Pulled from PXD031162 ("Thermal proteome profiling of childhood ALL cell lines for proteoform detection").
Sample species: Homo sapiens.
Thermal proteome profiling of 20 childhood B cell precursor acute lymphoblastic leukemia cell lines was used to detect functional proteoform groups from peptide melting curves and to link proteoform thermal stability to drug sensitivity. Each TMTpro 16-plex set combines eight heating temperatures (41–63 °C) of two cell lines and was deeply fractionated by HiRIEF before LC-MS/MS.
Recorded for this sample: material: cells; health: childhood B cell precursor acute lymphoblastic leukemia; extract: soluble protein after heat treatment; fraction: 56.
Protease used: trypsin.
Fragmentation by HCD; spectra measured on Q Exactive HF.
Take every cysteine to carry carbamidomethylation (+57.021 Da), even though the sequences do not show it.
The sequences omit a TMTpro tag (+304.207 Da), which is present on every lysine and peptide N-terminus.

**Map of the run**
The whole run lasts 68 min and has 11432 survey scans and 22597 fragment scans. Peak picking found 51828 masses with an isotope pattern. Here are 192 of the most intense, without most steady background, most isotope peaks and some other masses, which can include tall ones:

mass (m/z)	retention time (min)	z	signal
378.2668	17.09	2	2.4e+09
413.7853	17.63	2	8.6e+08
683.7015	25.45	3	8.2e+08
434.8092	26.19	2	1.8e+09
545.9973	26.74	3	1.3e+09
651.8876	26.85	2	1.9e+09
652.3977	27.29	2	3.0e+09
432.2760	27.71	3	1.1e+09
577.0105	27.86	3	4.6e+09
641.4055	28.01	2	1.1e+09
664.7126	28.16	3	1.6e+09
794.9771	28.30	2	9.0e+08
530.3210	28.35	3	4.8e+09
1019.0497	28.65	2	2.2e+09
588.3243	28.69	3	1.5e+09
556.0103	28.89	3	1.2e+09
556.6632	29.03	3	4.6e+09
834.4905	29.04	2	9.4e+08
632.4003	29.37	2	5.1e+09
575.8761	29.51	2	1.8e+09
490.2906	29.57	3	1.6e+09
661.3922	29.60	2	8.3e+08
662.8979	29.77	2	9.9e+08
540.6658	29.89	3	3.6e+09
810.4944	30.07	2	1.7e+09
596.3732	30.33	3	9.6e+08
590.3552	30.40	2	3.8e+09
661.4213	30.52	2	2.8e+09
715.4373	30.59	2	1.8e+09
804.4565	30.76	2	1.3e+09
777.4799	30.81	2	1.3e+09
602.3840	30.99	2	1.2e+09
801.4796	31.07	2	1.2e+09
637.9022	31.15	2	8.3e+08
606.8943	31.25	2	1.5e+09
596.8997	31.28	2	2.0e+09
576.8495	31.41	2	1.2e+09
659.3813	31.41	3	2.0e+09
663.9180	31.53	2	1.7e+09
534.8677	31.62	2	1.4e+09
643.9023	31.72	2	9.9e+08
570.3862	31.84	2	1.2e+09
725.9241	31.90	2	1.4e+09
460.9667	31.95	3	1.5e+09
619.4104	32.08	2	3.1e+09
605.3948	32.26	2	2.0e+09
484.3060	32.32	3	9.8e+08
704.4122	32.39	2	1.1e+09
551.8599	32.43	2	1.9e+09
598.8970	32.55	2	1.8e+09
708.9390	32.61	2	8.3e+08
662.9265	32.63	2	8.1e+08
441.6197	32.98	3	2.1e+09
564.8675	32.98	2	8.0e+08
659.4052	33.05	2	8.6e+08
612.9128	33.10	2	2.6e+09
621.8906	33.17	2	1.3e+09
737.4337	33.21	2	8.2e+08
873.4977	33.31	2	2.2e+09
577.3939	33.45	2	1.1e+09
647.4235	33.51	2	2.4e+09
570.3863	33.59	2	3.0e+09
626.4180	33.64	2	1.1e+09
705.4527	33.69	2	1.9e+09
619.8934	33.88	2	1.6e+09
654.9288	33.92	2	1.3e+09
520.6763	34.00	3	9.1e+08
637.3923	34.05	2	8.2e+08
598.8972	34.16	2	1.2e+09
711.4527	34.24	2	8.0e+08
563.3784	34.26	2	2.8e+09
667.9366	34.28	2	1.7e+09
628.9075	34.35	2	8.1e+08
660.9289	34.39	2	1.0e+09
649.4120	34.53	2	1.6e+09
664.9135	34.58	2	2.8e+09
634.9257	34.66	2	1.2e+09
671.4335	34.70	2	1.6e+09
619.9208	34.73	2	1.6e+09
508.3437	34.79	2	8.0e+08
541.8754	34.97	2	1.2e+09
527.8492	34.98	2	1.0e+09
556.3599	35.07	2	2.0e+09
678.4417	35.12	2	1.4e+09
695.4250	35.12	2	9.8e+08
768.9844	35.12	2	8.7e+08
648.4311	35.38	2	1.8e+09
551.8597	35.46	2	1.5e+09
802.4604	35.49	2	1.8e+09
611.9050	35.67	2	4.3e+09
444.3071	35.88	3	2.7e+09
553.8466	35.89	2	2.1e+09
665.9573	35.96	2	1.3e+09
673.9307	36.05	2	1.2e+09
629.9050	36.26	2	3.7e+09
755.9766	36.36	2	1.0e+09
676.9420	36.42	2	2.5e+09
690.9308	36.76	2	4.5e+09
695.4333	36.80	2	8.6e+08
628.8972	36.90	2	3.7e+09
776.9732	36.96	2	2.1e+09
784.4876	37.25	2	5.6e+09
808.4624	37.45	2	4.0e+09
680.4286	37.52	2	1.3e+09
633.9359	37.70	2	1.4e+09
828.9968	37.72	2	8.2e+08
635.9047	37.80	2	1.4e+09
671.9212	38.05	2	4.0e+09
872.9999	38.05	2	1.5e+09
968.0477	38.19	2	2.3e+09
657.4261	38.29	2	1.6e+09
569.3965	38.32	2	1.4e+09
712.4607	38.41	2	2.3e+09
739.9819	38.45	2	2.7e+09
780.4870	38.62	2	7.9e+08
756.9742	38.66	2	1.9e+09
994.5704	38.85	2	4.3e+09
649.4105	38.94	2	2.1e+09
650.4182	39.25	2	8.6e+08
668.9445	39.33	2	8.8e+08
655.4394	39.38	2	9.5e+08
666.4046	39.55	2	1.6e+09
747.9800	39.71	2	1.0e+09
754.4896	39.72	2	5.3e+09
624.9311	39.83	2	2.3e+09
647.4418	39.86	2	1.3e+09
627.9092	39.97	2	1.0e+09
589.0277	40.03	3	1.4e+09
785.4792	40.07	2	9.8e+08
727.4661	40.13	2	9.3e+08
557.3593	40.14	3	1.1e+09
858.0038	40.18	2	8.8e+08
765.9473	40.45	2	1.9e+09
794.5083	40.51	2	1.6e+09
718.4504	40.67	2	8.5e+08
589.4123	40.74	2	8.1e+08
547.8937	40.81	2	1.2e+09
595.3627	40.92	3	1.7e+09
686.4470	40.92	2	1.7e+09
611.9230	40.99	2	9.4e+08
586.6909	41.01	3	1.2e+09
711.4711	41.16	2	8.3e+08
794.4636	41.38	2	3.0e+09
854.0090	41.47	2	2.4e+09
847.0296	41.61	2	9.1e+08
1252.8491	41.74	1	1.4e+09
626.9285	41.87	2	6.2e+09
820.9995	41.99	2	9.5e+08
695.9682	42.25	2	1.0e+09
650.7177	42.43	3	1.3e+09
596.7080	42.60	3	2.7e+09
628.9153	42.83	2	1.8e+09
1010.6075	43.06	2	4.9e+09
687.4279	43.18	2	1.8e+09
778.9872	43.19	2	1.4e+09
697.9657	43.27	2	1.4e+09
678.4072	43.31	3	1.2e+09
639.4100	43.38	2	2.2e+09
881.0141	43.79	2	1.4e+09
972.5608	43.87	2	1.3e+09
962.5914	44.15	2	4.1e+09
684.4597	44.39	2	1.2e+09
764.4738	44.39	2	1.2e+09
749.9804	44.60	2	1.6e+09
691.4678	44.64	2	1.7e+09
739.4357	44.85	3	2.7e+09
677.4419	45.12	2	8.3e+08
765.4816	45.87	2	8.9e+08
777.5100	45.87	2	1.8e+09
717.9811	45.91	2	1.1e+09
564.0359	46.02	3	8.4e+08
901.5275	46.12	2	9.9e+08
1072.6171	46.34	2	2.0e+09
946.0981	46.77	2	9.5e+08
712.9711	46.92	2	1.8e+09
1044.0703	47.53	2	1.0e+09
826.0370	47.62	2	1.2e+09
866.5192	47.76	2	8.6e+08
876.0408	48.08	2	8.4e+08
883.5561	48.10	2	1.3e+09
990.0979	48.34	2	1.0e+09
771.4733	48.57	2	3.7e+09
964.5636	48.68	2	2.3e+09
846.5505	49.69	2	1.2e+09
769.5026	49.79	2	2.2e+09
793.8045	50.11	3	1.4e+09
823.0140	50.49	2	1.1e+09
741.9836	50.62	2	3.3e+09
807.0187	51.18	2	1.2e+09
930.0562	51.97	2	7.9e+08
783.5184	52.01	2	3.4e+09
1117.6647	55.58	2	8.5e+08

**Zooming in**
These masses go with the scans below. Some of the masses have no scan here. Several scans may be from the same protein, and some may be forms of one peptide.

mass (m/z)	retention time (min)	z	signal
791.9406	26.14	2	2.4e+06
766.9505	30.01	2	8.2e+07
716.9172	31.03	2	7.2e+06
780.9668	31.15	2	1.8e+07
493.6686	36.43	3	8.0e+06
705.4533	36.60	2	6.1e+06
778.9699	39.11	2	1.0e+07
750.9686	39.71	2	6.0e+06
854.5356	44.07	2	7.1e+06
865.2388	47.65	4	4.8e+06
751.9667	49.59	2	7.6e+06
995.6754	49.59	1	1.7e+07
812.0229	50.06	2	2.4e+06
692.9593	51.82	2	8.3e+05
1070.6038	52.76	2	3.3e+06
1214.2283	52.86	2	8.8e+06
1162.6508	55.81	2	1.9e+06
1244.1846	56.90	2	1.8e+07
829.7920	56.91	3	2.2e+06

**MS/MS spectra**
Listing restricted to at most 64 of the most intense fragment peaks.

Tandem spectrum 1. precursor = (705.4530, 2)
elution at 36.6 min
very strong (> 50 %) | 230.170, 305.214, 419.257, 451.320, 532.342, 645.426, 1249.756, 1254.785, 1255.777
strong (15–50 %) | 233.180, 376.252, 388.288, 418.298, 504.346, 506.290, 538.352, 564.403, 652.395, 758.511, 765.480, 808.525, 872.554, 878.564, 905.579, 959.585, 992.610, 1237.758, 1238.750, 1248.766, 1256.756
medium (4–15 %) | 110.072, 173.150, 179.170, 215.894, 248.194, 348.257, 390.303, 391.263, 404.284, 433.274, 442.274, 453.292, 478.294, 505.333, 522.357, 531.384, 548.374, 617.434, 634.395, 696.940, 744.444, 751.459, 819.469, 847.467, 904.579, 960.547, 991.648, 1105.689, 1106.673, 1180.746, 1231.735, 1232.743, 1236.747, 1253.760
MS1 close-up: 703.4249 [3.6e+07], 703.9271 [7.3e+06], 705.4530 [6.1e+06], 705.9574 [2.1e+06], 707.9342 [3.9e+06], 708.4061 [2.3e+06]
Hits:
1. NLILNSK, 0.98
Peak assignments: 305.214 cleaved tag, 391.263 a1, 419.257 b1, 451.320 y1, 504.346 a2, 532.342 b2, 538.352 y2, 617.434 a3, 645.426 b3, 652.395 y3, 696.940 precursor-NH3++, 758.511 b4, 765.480 y4, 872.554 b5, 878.564 y5, 959.585 b6, 991.648 y6

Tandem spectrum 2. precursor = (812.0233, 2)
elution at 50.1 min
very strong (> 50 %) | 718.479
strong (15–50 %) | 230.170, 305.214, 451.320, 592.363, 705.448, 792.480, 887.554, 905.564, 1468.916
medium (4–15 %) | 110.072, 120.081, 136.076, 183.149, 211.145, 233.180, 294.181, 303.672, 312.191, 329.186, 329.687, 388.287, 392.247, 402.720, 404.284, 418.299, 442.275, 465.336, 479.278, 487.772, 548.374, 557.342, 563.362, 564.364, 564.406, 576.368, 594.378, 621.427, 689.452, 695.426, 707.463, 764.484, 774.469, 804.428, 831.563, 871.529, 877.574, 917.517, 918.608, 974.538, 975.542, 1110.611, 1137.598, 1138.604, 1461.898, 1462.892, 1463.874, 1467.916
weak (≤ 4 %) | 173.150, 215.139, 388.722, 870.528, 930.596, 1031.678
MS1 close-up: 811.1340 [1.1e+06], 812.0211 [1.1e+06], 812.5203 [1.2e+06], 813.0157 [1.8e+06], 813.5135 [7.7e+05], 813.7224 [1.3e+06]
Hits:
1. SSLLSLPGLK, 0.99
Peak assignments: 183.149 int LP-CO, 211.145 int LP, 305.214 cleaved tag, 392.247 b1, 451.320 y1, 479.278 b2, 564.364 a3, 564.406 y2, 592.363 b3, 621.427 y3, 705.448 b4, 718.479 y4, 764.484 a5, 774.469 b5-H2O, 792.480 b5, 831.563 y5, 877.574 a6, 887.554 b6-H2O, 905.564 b6, 1031.678 y7

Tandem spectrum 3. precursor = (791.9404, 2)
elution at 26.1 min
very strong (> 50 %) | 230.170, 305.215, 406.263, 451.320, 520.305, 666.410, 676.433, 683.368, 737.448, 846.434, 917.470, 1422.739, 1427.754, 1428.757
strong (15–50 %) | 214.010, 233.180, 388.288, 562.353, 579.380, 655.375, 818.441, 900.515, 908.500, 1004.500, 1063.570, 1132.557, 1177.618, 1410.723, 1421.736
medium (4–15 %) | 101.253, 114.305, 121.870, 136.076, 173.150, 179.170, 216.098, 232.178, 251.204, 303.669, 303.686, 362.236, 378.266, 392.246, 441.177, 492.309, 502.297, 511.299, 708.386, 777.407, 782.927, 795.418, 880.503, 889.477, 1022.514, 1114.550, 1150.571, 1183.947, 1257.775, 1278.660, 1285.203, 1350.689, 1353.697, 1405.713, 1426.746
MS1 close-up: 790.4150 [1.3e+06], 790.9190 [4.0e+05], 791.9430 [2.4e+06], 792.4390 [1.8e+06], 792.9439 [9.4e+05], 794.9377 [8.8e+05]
Hits:
1. TNYYASQK, 0.99
Peak assignments: 136.076 imm. Y, 216.098 int SQ, 305.215 cleaved tag, 378.266 a1, 406.263 b1, 441.177 int NYY, 451.320 y1, 492.309 a2, 502.297 b2-H2O, 520.305 b2, 562.353 y2-NH3, 579.380 y2, 655.375 a3, 666.410 y3, 683.368 b3, 737.448 y4, 818.441 a4, 846.434 b4, 889.477 a5, 900.515 y5, 917.470 b5, 1004.500 b6, 1063.570 y6, 1114.550 b7-H2O, 1132.557 b7, 1177.618 y7

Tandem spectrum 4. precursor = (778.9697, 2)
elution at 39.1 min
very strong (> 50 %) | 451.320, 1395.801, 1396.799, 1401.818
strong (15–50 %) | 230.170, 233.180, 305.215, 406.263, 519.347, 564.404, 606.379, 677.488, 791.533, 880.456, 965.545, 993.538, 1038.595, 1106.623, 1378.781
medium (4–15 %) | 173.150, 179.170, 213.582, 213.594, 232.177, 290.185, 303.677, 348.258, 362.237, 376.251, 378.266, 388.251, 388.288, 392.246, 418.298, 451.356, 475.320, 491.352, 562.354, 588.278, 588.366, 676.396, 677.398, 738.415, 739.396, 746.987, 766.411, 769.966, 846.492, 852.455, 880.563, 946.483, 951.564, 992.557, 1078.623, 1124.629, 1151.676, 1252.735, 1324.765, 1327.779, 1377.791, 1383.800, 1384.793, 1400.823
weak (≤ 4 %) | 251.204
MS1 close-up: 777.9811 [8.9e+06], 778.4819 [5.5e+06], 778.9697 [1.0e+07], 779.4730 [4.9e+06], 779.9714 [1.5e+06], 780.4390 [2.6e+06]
Hits:
1. TLSCNLLK, 0.99
Peak assignments: 305.215 cleaved tag, 378.266 a1, 406.263 b1, 451.320 y1, 491.352 a2, 519.347 b2, 564.404 y2, 588.366 b3-H2O, 606.379 b3, 677.488 y3, 738.415 a4, 766.411 b4, 769.966 precursor-H2O++, 791.533 y4, 852.455 a5, 880.456 b5, 951.564 y5, 965.545 a6, 993.538 b6, 1038.595 y6, 1078.623 a7, 1106.623 b7, 1151.676 y7

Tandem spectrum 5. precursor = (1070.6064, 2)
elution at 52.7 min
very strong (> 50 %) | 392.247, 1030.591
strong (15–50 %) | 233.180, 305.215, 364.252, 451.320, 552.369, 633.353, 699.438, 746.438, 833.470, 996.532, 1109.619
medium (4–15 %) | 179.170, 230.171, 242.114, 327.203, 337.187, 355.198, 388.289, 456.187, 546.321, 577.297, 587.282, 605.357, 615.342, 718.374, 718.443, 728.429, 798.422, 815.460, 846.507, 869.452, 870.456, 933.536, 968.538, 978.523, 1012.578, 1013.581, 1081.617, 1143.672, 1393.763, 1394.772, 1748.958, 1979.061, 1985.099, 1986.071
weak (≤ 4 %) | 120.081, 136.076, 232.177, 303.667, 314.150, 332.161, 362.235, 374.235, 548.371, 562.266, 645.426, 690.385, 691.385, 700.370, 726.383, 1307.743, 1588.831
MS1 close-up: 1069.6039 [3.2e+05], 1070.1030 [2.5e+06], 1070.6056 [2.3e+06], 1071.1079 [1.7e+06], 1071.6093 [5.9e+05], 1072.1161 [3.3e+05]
Hits:
1. SPGSISYLPSFFTK picked at isotope +1, 0.99
Peak assignments: 120.081 imm. F, 136.076 imm. Y, 242.114 int PGS, 305.215 cleaved tag, 314.150 int PSF-H2O, 332.161 int PSF, 355.198 int PGSI, 364.252 a1, 392.247 b1, 451.320 y1, 546.321 b3, 552.369 y2, 605.357 a4, 615.342 b4-H2O, 633.353 b4, 699.438 y3, 718.443 a5, 728.429 b5-H2O, 746.438 b5, 815.460 b6-H2O, 833.470 b6, 846.507 y4, 933.536 y5, 968.538 a7, 978.523 b7-H2O, 996.532 b7, 1012.578 y6-H2O, 1013.581 y6-H2O isotope, 1030.591 y6, 1081.617 a8, 1109.619 b8, 1143.672 y7, 1393.763 y9, 1394.772 y9 isotope

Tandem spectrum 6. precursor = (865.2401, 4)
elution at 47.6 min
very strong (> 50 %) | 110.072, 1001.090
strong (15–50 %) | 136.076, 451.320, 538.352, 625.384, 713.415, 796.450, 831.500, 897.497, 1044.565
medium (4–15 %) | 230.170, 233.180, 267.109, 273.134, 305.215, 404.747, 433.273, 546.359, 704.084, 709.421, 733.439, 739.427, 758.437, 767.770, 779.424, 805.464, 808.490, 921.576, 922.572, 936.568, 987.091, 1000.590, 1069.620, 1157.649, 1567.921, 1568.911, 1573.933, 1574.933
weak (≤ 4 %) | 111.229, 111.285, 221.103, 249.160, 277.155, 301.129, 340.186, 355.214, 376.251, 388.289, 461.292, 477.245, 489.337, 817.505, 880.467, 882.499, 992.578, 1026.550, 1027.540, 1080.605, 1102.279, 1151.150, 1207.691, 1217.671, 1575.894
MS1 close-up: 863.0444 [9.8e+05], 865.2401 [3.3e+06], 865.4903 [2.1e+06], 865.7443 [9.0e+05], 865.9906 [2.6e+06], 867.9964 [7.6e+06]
Hits:
1. QIYVISTVTRPVPLEHYLFTGNSSK, 0.99
Peak assignments: 110.072 imm. H, 136.076 imm. Y, 249.160 int IY-CO, 267.109 int EH, 273.134 int HY-CO, 277.155 int IY, 301.129 int HY, 305.215 cleaved tag, 340.186 int PLE, 433.273 b1, 451.320 y1, 477.245 int PLEH, 538.352 y2, 546.359 b2, 625.384 y3, 709.421 b3, 713.415 b16+++, 733.439 b10++, 739.427 y4, 767.770 b17+++, 779.424 y5-NH3, 796.450 y5, 805.464 b18+++, 808.490 b4, 831.500 b12++, 880.467 y6-NH3, 897.497 y6, 921.576 b5, 936.568 b14++, 992.578 b15-NH3++, 1001.090 b15++, 1026.550 y7-H2O, 1027.540 y7-NH3, 1044.565 y7, 1069.620 b16++, 1151.150 b17++, 1157.649 y8, 1207.691 b18++

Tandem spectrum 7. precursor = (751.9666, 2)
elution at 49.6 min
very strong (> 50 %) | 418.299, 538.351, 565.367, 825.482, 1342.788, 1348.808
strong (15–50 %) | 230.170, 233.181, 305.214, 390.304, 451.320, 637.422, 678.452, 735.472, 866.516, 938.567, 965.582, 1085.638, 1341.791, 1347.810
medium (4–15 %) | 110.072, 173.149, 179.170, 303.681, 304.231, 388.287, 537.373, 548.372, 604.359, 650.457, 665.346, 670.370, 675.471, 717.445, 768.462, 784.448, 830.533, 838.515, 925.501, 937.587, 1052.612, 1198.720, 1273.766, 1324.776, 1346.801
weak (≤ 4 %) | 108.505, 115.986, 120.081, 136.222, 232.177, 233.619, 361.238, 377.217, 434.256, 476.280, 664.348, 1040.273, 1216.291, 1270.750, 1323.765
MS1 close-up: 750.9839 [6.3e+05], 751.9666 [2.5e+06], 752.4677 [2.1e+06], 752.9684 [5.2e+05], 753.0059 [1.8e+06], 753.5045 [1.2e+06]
Hits:
1. LFIGMVSK, 0.99
Peak assignments: 120.081 imm. F, 305.214 cleaved tag, 390.304 a1, 418.299 b1, 451.320 y1, 537.373 a2, 538.351 y2, 565.367 b2, 637.422 y3, 650.457 a3, 678.452 b3, 735.472 b4, 768.462 y4, 825.482 y5, 838.515 a5, 866.516 b5, 937.587 a6, 938.567 y6, 965.582 b6, 1052.612 b7, 1085.638 y7

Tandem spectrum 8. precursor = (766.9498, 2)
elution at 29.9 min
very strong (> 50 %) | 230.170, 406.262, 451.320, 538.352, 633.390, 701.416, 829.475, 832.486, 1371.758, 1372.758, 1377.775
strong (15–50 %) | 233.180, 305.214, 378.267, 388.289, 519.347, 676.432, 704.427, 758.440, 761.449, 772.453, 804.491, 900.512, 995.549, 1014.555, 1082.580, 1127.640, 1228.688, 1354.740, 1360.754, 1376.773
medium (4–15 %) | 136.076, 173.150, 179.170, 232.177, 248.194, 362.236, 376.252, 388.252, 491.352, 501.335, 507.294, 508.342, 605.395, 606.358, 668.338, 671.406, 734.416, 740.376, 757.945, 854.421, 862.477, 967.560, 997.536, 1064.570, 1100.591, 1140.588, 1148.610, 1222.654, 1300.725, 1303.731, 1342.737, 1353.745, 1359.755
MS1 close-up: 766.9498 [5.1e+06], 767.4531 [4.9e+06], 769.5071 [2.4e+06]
Hits:
1. TLNAGAYSK, 0.99
Peak assignments: 136.076 imm. Y, 305.214 cleaved tag, 378.267 a1, 406.262 b1, 451.320 y1, 491.352 a2, 501.335 b2-H2O, 519.347 b2, 538.352 y2, 605.395 a3, 633.390 b3, 676.432 a4, 701.416 y3, 704.427 b4, 757.945 precursor-H2O++, 758.440 precursor-NH3++, 761.449 b5, 772.453 y4, 804.491 a6, 829.475 y5, 832.486 b6, 900.512 y6, 967.560 a7, 995.549 b7, 997.536 y7-NH3, 1014.555 y7, 1064.570 b8-H2O, 1082.580 b8, 1127.640 y8

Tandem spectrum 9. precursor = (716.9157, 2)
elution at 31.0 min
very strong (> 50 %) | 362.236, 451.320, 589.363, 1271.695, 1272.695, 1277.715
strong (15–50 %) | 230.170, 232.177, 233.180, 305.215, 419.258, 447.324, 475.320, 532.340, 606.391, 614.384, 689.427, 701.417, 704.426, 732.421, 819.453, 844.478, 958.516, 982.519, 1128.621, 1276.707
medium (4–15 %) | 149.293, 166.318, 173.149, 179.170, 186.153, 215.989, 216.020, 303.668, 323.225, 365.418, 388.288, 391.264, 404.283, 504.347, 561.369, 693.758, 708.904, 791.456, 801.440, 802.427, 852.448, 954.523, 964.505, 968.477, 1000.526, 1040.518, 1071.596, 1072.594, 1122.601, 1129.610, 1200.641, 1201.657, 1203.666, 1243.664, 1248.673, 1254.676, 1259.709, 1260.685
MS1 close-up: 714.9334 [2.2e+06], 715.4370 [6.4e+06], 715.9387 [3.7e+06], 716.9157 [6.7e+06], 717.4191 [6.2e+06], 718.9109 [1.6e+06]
Hits:
1. GINE[+14.0157]SYK, 0.90
Peak assignments: 305.215 cleaved tag, 362.236 b1, 447.324 a2, 451.320 y1, 475.320 b2, 561.369 a3, 589.363 b3, 614.384 y2, 701.417 y3, 704.426 a4, 732.421 b4, 791.456 a5, 801.440 b5-H2O, 802.427 b5-NH3, 819.453 b5, 844.478 y4, 954.523 a6, 958.516 y5, 964.505 b6-H2O, 982.519 b6, 1071.596 y6, 1072.594 y6 isotope

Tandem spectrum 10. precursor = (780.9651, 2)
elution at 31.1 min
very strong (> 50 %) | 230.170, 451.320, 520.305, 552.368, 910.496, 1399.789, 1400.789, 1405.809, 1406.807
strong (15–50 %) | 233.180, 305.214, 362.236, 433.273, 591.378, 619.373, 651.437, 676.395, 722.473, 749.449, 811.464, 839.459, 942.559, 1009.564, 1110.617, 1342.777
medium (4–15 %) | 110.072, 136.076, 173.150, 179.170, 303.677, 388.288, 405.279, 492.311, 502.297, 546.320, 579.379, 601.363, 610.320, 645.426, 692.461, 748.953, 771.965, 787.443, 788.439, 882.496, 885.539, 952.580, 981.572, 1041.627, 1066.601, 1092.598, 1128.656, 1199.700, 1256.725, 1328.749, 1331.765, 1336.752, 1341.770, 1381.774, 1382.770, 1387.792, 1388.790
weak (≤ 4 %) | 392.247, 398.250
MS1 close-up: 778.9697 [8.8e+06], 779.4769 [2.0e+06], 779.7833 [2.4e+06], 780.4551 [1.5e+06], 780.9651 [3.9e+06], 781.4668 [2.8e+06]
Hits:
1. GASVGYAVTK, 0.99
Peak assignments: 136.076 imm. Y, 305.214 cleaved tag, 362.236 b1, 405.279 a2, 433.273 b2, 451.320 y1, 492.311 a3, 502.297 b3-H2O, 520.305 b3, 552.368 y2, 591.378 a4, 601.363 b4-H2O, 619.373 b4, 651.437 y3, 676.395 b5, 722.473 y4, 771.965 precursor-H2O++, 811.464 a6, 839.459 b6, 882.496 a7, 885.539 y5, 910.496 b7, 942.559 y6, 981.572 a8, 1009.564 b8, 1041.627 y7, 1092.598 b9-H2O, 1110.617 b9, 1128.656 y8, 1199.700 y9

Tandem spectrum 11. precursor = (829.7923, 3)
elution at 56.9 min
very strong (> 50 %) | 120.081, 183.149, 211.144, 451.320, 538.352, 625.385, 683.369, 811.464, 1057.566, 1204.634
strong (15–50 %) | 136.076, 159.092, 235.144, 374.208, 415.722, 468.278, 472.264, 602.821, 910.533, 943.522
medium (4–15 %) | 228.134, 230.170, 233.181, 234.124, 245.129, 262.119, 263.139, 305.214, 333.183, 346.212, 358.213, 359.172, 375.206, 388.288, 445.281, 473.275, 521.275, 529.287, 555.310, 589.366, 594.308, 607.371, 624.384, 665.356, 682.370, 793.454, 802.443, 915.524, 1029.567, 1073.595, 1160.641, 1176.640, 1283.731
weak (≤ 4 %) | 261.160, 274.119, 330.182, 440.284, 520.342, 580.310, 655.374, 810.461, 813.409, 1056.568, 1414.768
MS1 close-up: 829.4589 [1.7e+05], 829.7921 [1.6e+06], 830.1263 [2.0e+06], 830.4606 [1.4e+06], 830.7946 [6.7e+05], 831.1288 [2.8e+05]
Hits:
1. YSQFINFPIYVWSSK, 0.99
Peak assignments: 120.081 imm. F, 136.076 imm. Y, 159.092 imm. W, 183.149 int PI-CO, 211.144 int PI, 228.134 int IN, 234.124 int NF-CO, 235.144 int YV-CO, 245.129 int FP, 261.160 int FI, 262.119 int NF, 263.139 int YV, 274.119 int WS, 305.214 cleaved tag, 358.213 int FPI, 359.172 int NFP, 374.208 int PIY, 375.206 int FIN, 440.284 a1, 451.320 y1, 468.278 b1, 473.275 int PIYV, 520.342 y2-H2O, 521.275 int FPIY, 538.352 y2, 555.310 b2, 607.371 y3-H2O, 625.385 y3, 655.374 a3, 665.356 b3-H2O, 683.369 b3, 793.454 y4-H2O, 811.464 y4, 813.409 b4-NH3, 910.533 y5, 915.524 a5, 943.522 b5, 1029.567 a6, 1056.568 y6-NH3, 1057.566 b6, 1073.595 y6, 1176.640 a7, 1204.634 b7, 1283.731 y8, 1414.768 b9

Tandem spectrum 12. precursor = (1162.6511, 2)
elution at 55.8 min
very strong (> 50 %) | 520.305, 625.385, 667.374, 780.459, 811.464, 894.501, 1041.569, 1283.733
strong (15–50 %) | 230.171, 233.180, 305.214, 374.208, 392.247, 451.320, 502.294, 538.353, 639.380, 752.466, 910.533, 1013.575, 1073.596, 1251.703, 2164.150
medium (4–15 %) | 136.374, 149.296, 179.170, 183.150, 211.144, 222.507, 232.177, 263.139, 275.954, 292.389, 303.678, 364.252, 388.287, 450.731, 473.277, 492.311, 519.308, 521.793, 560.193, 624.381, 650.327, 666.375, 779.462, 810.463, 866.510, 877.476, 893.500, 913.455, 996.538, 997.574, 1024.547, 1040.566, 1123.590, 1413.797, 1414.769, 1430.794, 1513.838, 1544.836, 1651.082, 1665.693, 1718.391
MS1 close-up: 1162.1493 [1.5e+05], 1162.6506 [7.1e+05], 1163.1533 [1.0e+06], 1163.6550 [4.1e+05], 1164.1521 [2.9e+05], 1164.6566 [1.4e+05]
Against scan 11, this peptide measures about 163.07 Da lighter. Shared peaks include that scan's y1, y2, y3, y4, y5, y6 and y8. Moved by the same mass: scan 11's b2 to 392.247 (b1 here), b3 to 520.305 (b2 here), b5 to 780.459 (b4 here), b6 to 894.501 (b5 here), b7 to 1041.569 (b6 here).
Hits:
1. SQFINFPIYVWSSK, 0.99
Peak assignments: 183.150 int PI-CO, 211.144 int PI, 263.139 int YV, 305.214 cleaved tag, 364.252 a1, 374.208 int PIY, 392.247 b1, 451.320 y1, 473.277 int PIYV, 492.311 a2, 502.294 b2-H2O, 520.305 b2, 538.353 y2, 625.385 y3, 639.380 a3, 667.374 b3, 752.466 a4, 780.459 b4, 811.464 y4, 866.510 a5, 877.476 b5-NH3, 893.500 y5-NH3, 894.501 b5, 910.533 y5, 1013.575 a6, 1024.547 b6-NH3, 1041.569 b6, 1073.596 y6, 1251.703 b8, 1283.733 y8, 1414.769 b9, 1430.794 y9, 1513.838 b10, 1544.836 y10

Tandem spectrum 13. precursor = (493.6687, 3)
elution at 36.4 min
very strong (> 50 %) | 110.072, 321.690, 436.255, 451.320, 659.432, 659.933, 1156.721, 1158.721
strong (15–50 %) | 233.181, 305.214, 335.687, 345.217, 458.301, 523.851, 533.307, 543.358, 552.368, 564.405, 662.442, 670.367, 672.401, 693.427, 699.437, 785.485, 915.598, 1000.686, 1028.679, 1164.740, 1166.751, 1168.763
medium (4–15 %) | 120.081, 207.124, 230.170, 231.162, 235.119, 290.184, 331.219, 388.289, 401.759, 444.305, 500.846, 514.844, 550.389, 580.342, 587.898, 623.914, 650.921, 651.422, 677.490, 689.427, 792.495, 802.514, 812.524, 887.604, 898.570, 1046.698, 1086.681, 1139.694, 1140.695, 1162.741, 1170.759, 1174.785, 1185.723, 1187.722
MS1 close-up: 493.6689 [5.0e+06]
Hits:
1. RVELLLK, 0.95
Peak assignments: 231.162 b1++, 305.214 cleaved tag, 345.217 b3++, 401.759 b4++, 451.320 y1, 458.301 b5++, 514.844 b6++, 543.358 b2-NH3, 564.405 y2, 672.401 b3-NH3, 677.490 y3, 689.427 b3, 785.485 b4-NH3, 802.514 b4, 887.604 a5, 898.570 b5-NH3, 915.598 b5, 1000.686 a6, 1028.679 b6

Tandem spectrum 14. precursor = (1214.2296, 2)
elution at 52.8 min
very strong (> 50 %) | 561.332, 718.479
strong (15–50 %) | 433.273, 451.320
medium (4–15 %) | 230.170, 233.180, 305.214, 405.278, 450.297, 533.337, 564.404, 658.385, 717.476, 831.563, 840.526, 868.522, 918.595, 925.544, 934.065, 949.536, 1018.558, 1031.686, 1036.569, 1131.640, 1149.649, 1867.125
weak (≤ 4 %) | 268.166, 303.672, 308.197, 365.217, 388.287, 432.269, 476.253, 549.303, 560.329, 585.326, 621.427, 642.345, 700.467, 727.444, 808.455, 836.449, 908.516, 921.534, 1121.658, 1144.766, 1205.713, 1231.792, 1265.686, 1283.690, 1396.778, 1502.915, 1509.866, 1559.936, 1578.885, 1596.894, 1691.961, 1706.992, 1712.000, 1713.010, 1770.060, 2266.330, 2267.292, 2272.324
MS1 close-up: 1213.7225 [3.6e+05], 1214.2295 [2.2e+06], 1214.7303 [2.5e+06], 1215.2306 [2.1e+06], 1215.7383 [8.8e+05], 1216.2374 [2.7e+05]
Relative to scan 2, the neutral mass is about 804.41 Da heavier. Shared peaks include scan 2's y1, y2, y3, y4, y5 and y7. Shifted by that mass: that scan's b2 to 1283.690 (b10 here), b3 to 1396.778 (b11 here), b4 to 1509.866 (b12 here), b5 to 1596.894 (b13 here).
Hits:
1. QQPPLGPSSSLLSLPGLK, 0.99
Peak assignments: 268.166 int PLG, 305.214 cleaved tag, 308.197 int PPL, 365.217 int PPLG, 405.278 a1, 433.273 b1, 451.320 y1, 533.337 a2, 549.303 int PPLGPS, 561.332 b2, 564.404 y2, 585.326 int PSSSLL, 621.427 y3, 658.385 b3, 700.467 y4-H2O, 718.479 y4, 831.563 y5, 840.526 a5, 868.522 b5, 908.516 b6-NH3, 918.595 y6, 925.544 b6, 934.065 y16++, 1031.686 y7, 1144.766 y8, 1205.713 precursor-NH3++, 1231.792 y9, 1265.686 b10-H2O, 1283.690 b10, 1396.778 b11, 1502.915 y12, 1509.866 b12, 1559.936 y13, 1578.885 b13-H2O, 1596.894 b13, 1691.961 b14-H2O, 1770.060 y15, 1867.125 y16

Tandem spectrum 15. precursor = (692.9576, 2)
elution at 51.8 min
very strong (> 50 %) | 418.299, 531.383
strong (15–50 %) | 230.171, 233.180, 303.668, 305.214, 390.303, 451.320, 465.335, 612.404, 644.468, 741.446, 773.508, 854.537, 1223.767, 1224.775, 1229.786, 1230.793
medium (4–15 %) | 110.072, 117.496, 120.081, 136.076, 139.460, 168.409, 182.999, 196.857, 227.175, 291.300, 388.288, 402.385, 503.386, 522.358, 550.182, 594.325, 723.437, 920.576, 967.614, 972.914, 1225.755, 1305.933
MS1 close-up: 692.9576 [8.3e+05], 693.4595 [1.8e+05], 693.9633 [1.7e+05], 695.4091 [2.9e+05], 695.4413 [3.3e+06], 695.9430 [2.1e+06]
Hits: unidentified

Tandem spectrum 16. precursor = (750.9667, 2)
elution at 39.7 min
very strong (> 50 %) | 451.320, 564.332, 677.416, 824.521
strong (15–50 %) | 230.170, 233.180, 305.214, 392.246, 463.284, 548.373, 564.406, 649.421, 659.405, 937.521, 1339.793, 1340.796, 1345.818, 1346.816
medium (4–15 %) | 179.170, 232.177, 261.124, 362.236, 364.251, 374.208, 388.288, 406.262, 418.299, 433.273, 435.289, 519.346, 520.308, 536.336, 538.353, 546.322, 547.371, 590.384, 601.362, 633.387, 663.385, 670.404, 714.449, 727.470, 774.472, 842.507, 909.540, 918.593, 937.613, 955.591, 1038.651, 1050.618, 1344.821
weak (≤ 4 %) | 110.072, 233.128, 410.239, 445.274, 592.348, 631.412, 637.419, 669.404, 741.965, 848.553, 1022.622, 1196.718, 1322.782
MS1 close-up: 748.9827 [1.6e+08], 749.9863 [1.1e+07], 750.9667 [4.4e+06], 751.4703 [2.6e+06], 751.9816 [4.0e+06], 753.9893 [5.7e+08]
Hits:
1. SATLPYIK, 0.99
Peak assignments: 233.128 int PY-CO, 261.124 int PY, 305.214 cleaved tag, 364.251 a1, 374.208 int LPY, 392.246 b1, 435.289 a2, 445.274 b2-H2O, 451.320 y1, 463.284 b2, 536.336 a3, 546.322 b3-H2O, 564.332 b3, 564.406 y2, 649.421 a4, 659.405 b4-H2O, 677.416 b4, 727.470 y3, 741.965 precursor-H2O++, 774.472 b5, 824.521 y4, 937.613 y5, 1022.622 a7, 1038.651 y6, 1050.618 b7

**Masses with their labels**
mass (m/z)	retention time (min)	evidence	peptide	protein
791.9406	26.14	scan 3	TNYYASQK	HSP90B1
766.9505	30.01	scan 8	TLNAGAYSK	PPT1
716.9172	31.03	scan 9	GINE[+14.0157]SYK	PPT1
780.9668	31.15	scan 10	GASVGYAVTK	RCC1
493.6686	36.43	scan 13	RVELLLK	PAICS
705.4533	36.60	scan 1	NLILNSK	MACF1
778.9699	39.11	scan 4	TLSCNLLK	XPO7
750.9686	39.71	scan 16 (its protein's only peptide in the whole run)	SATLPYIK	NCOR1 (rests on one peptide)
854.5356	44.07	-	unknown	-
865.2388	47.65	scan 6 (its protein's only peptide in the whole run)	QIYVISTVTRPVPLEHYLFTGNSSK	SKIC2 (rests on one peptide)
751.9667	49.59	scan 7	LFIGMVSK	CELF2
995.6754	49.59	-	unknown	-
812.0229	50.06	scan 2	SSLLSLPGLK	TBC1D10B
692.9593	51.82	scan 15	unknown	-
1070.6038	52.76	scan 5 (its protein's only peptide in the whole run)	SPGSISYLPSFFTK picked at isotope +1	NCOR1 (rests on one peptide)
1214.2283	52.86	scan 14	QQPPLGPSSSLLSLPGLK	TBC1D10B
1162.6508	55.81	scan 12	SQFINFPIYVWSSK	HSP90B1
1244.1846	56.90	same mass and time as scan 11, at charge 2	YSQFINFPIYVWSSK	HSP90B1
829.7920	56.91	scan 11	YSQFINFPIYVWSSK	HSP90B1

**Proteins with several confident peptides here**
- Scans 2 and 14: 2 peptides of TBC1 domain family member 10B (TBC1D10B, Q4KMP7). These scans cover residues 649-666 of its 808 residues.
- Scans 3, 11 and 12: 3 peptides of Endoplasmin (HSP90B1, P14625). These scans cover residues 271-285 and 675-682 of its 803 residues.
- Scans 5 and 16: 2 peptides of Nuclear receptor corepressor 1 (NCOR1, O75376). These scans cover residues 1099-1106 and 2184-2197 of its 2440 residues.
- Scans 8 and 9: 2 peptides of Palmitoyl-protein thioesterase 1 (PPT1, P50897). These scans cover residues 166-174 and 210-216 of its 306 residues.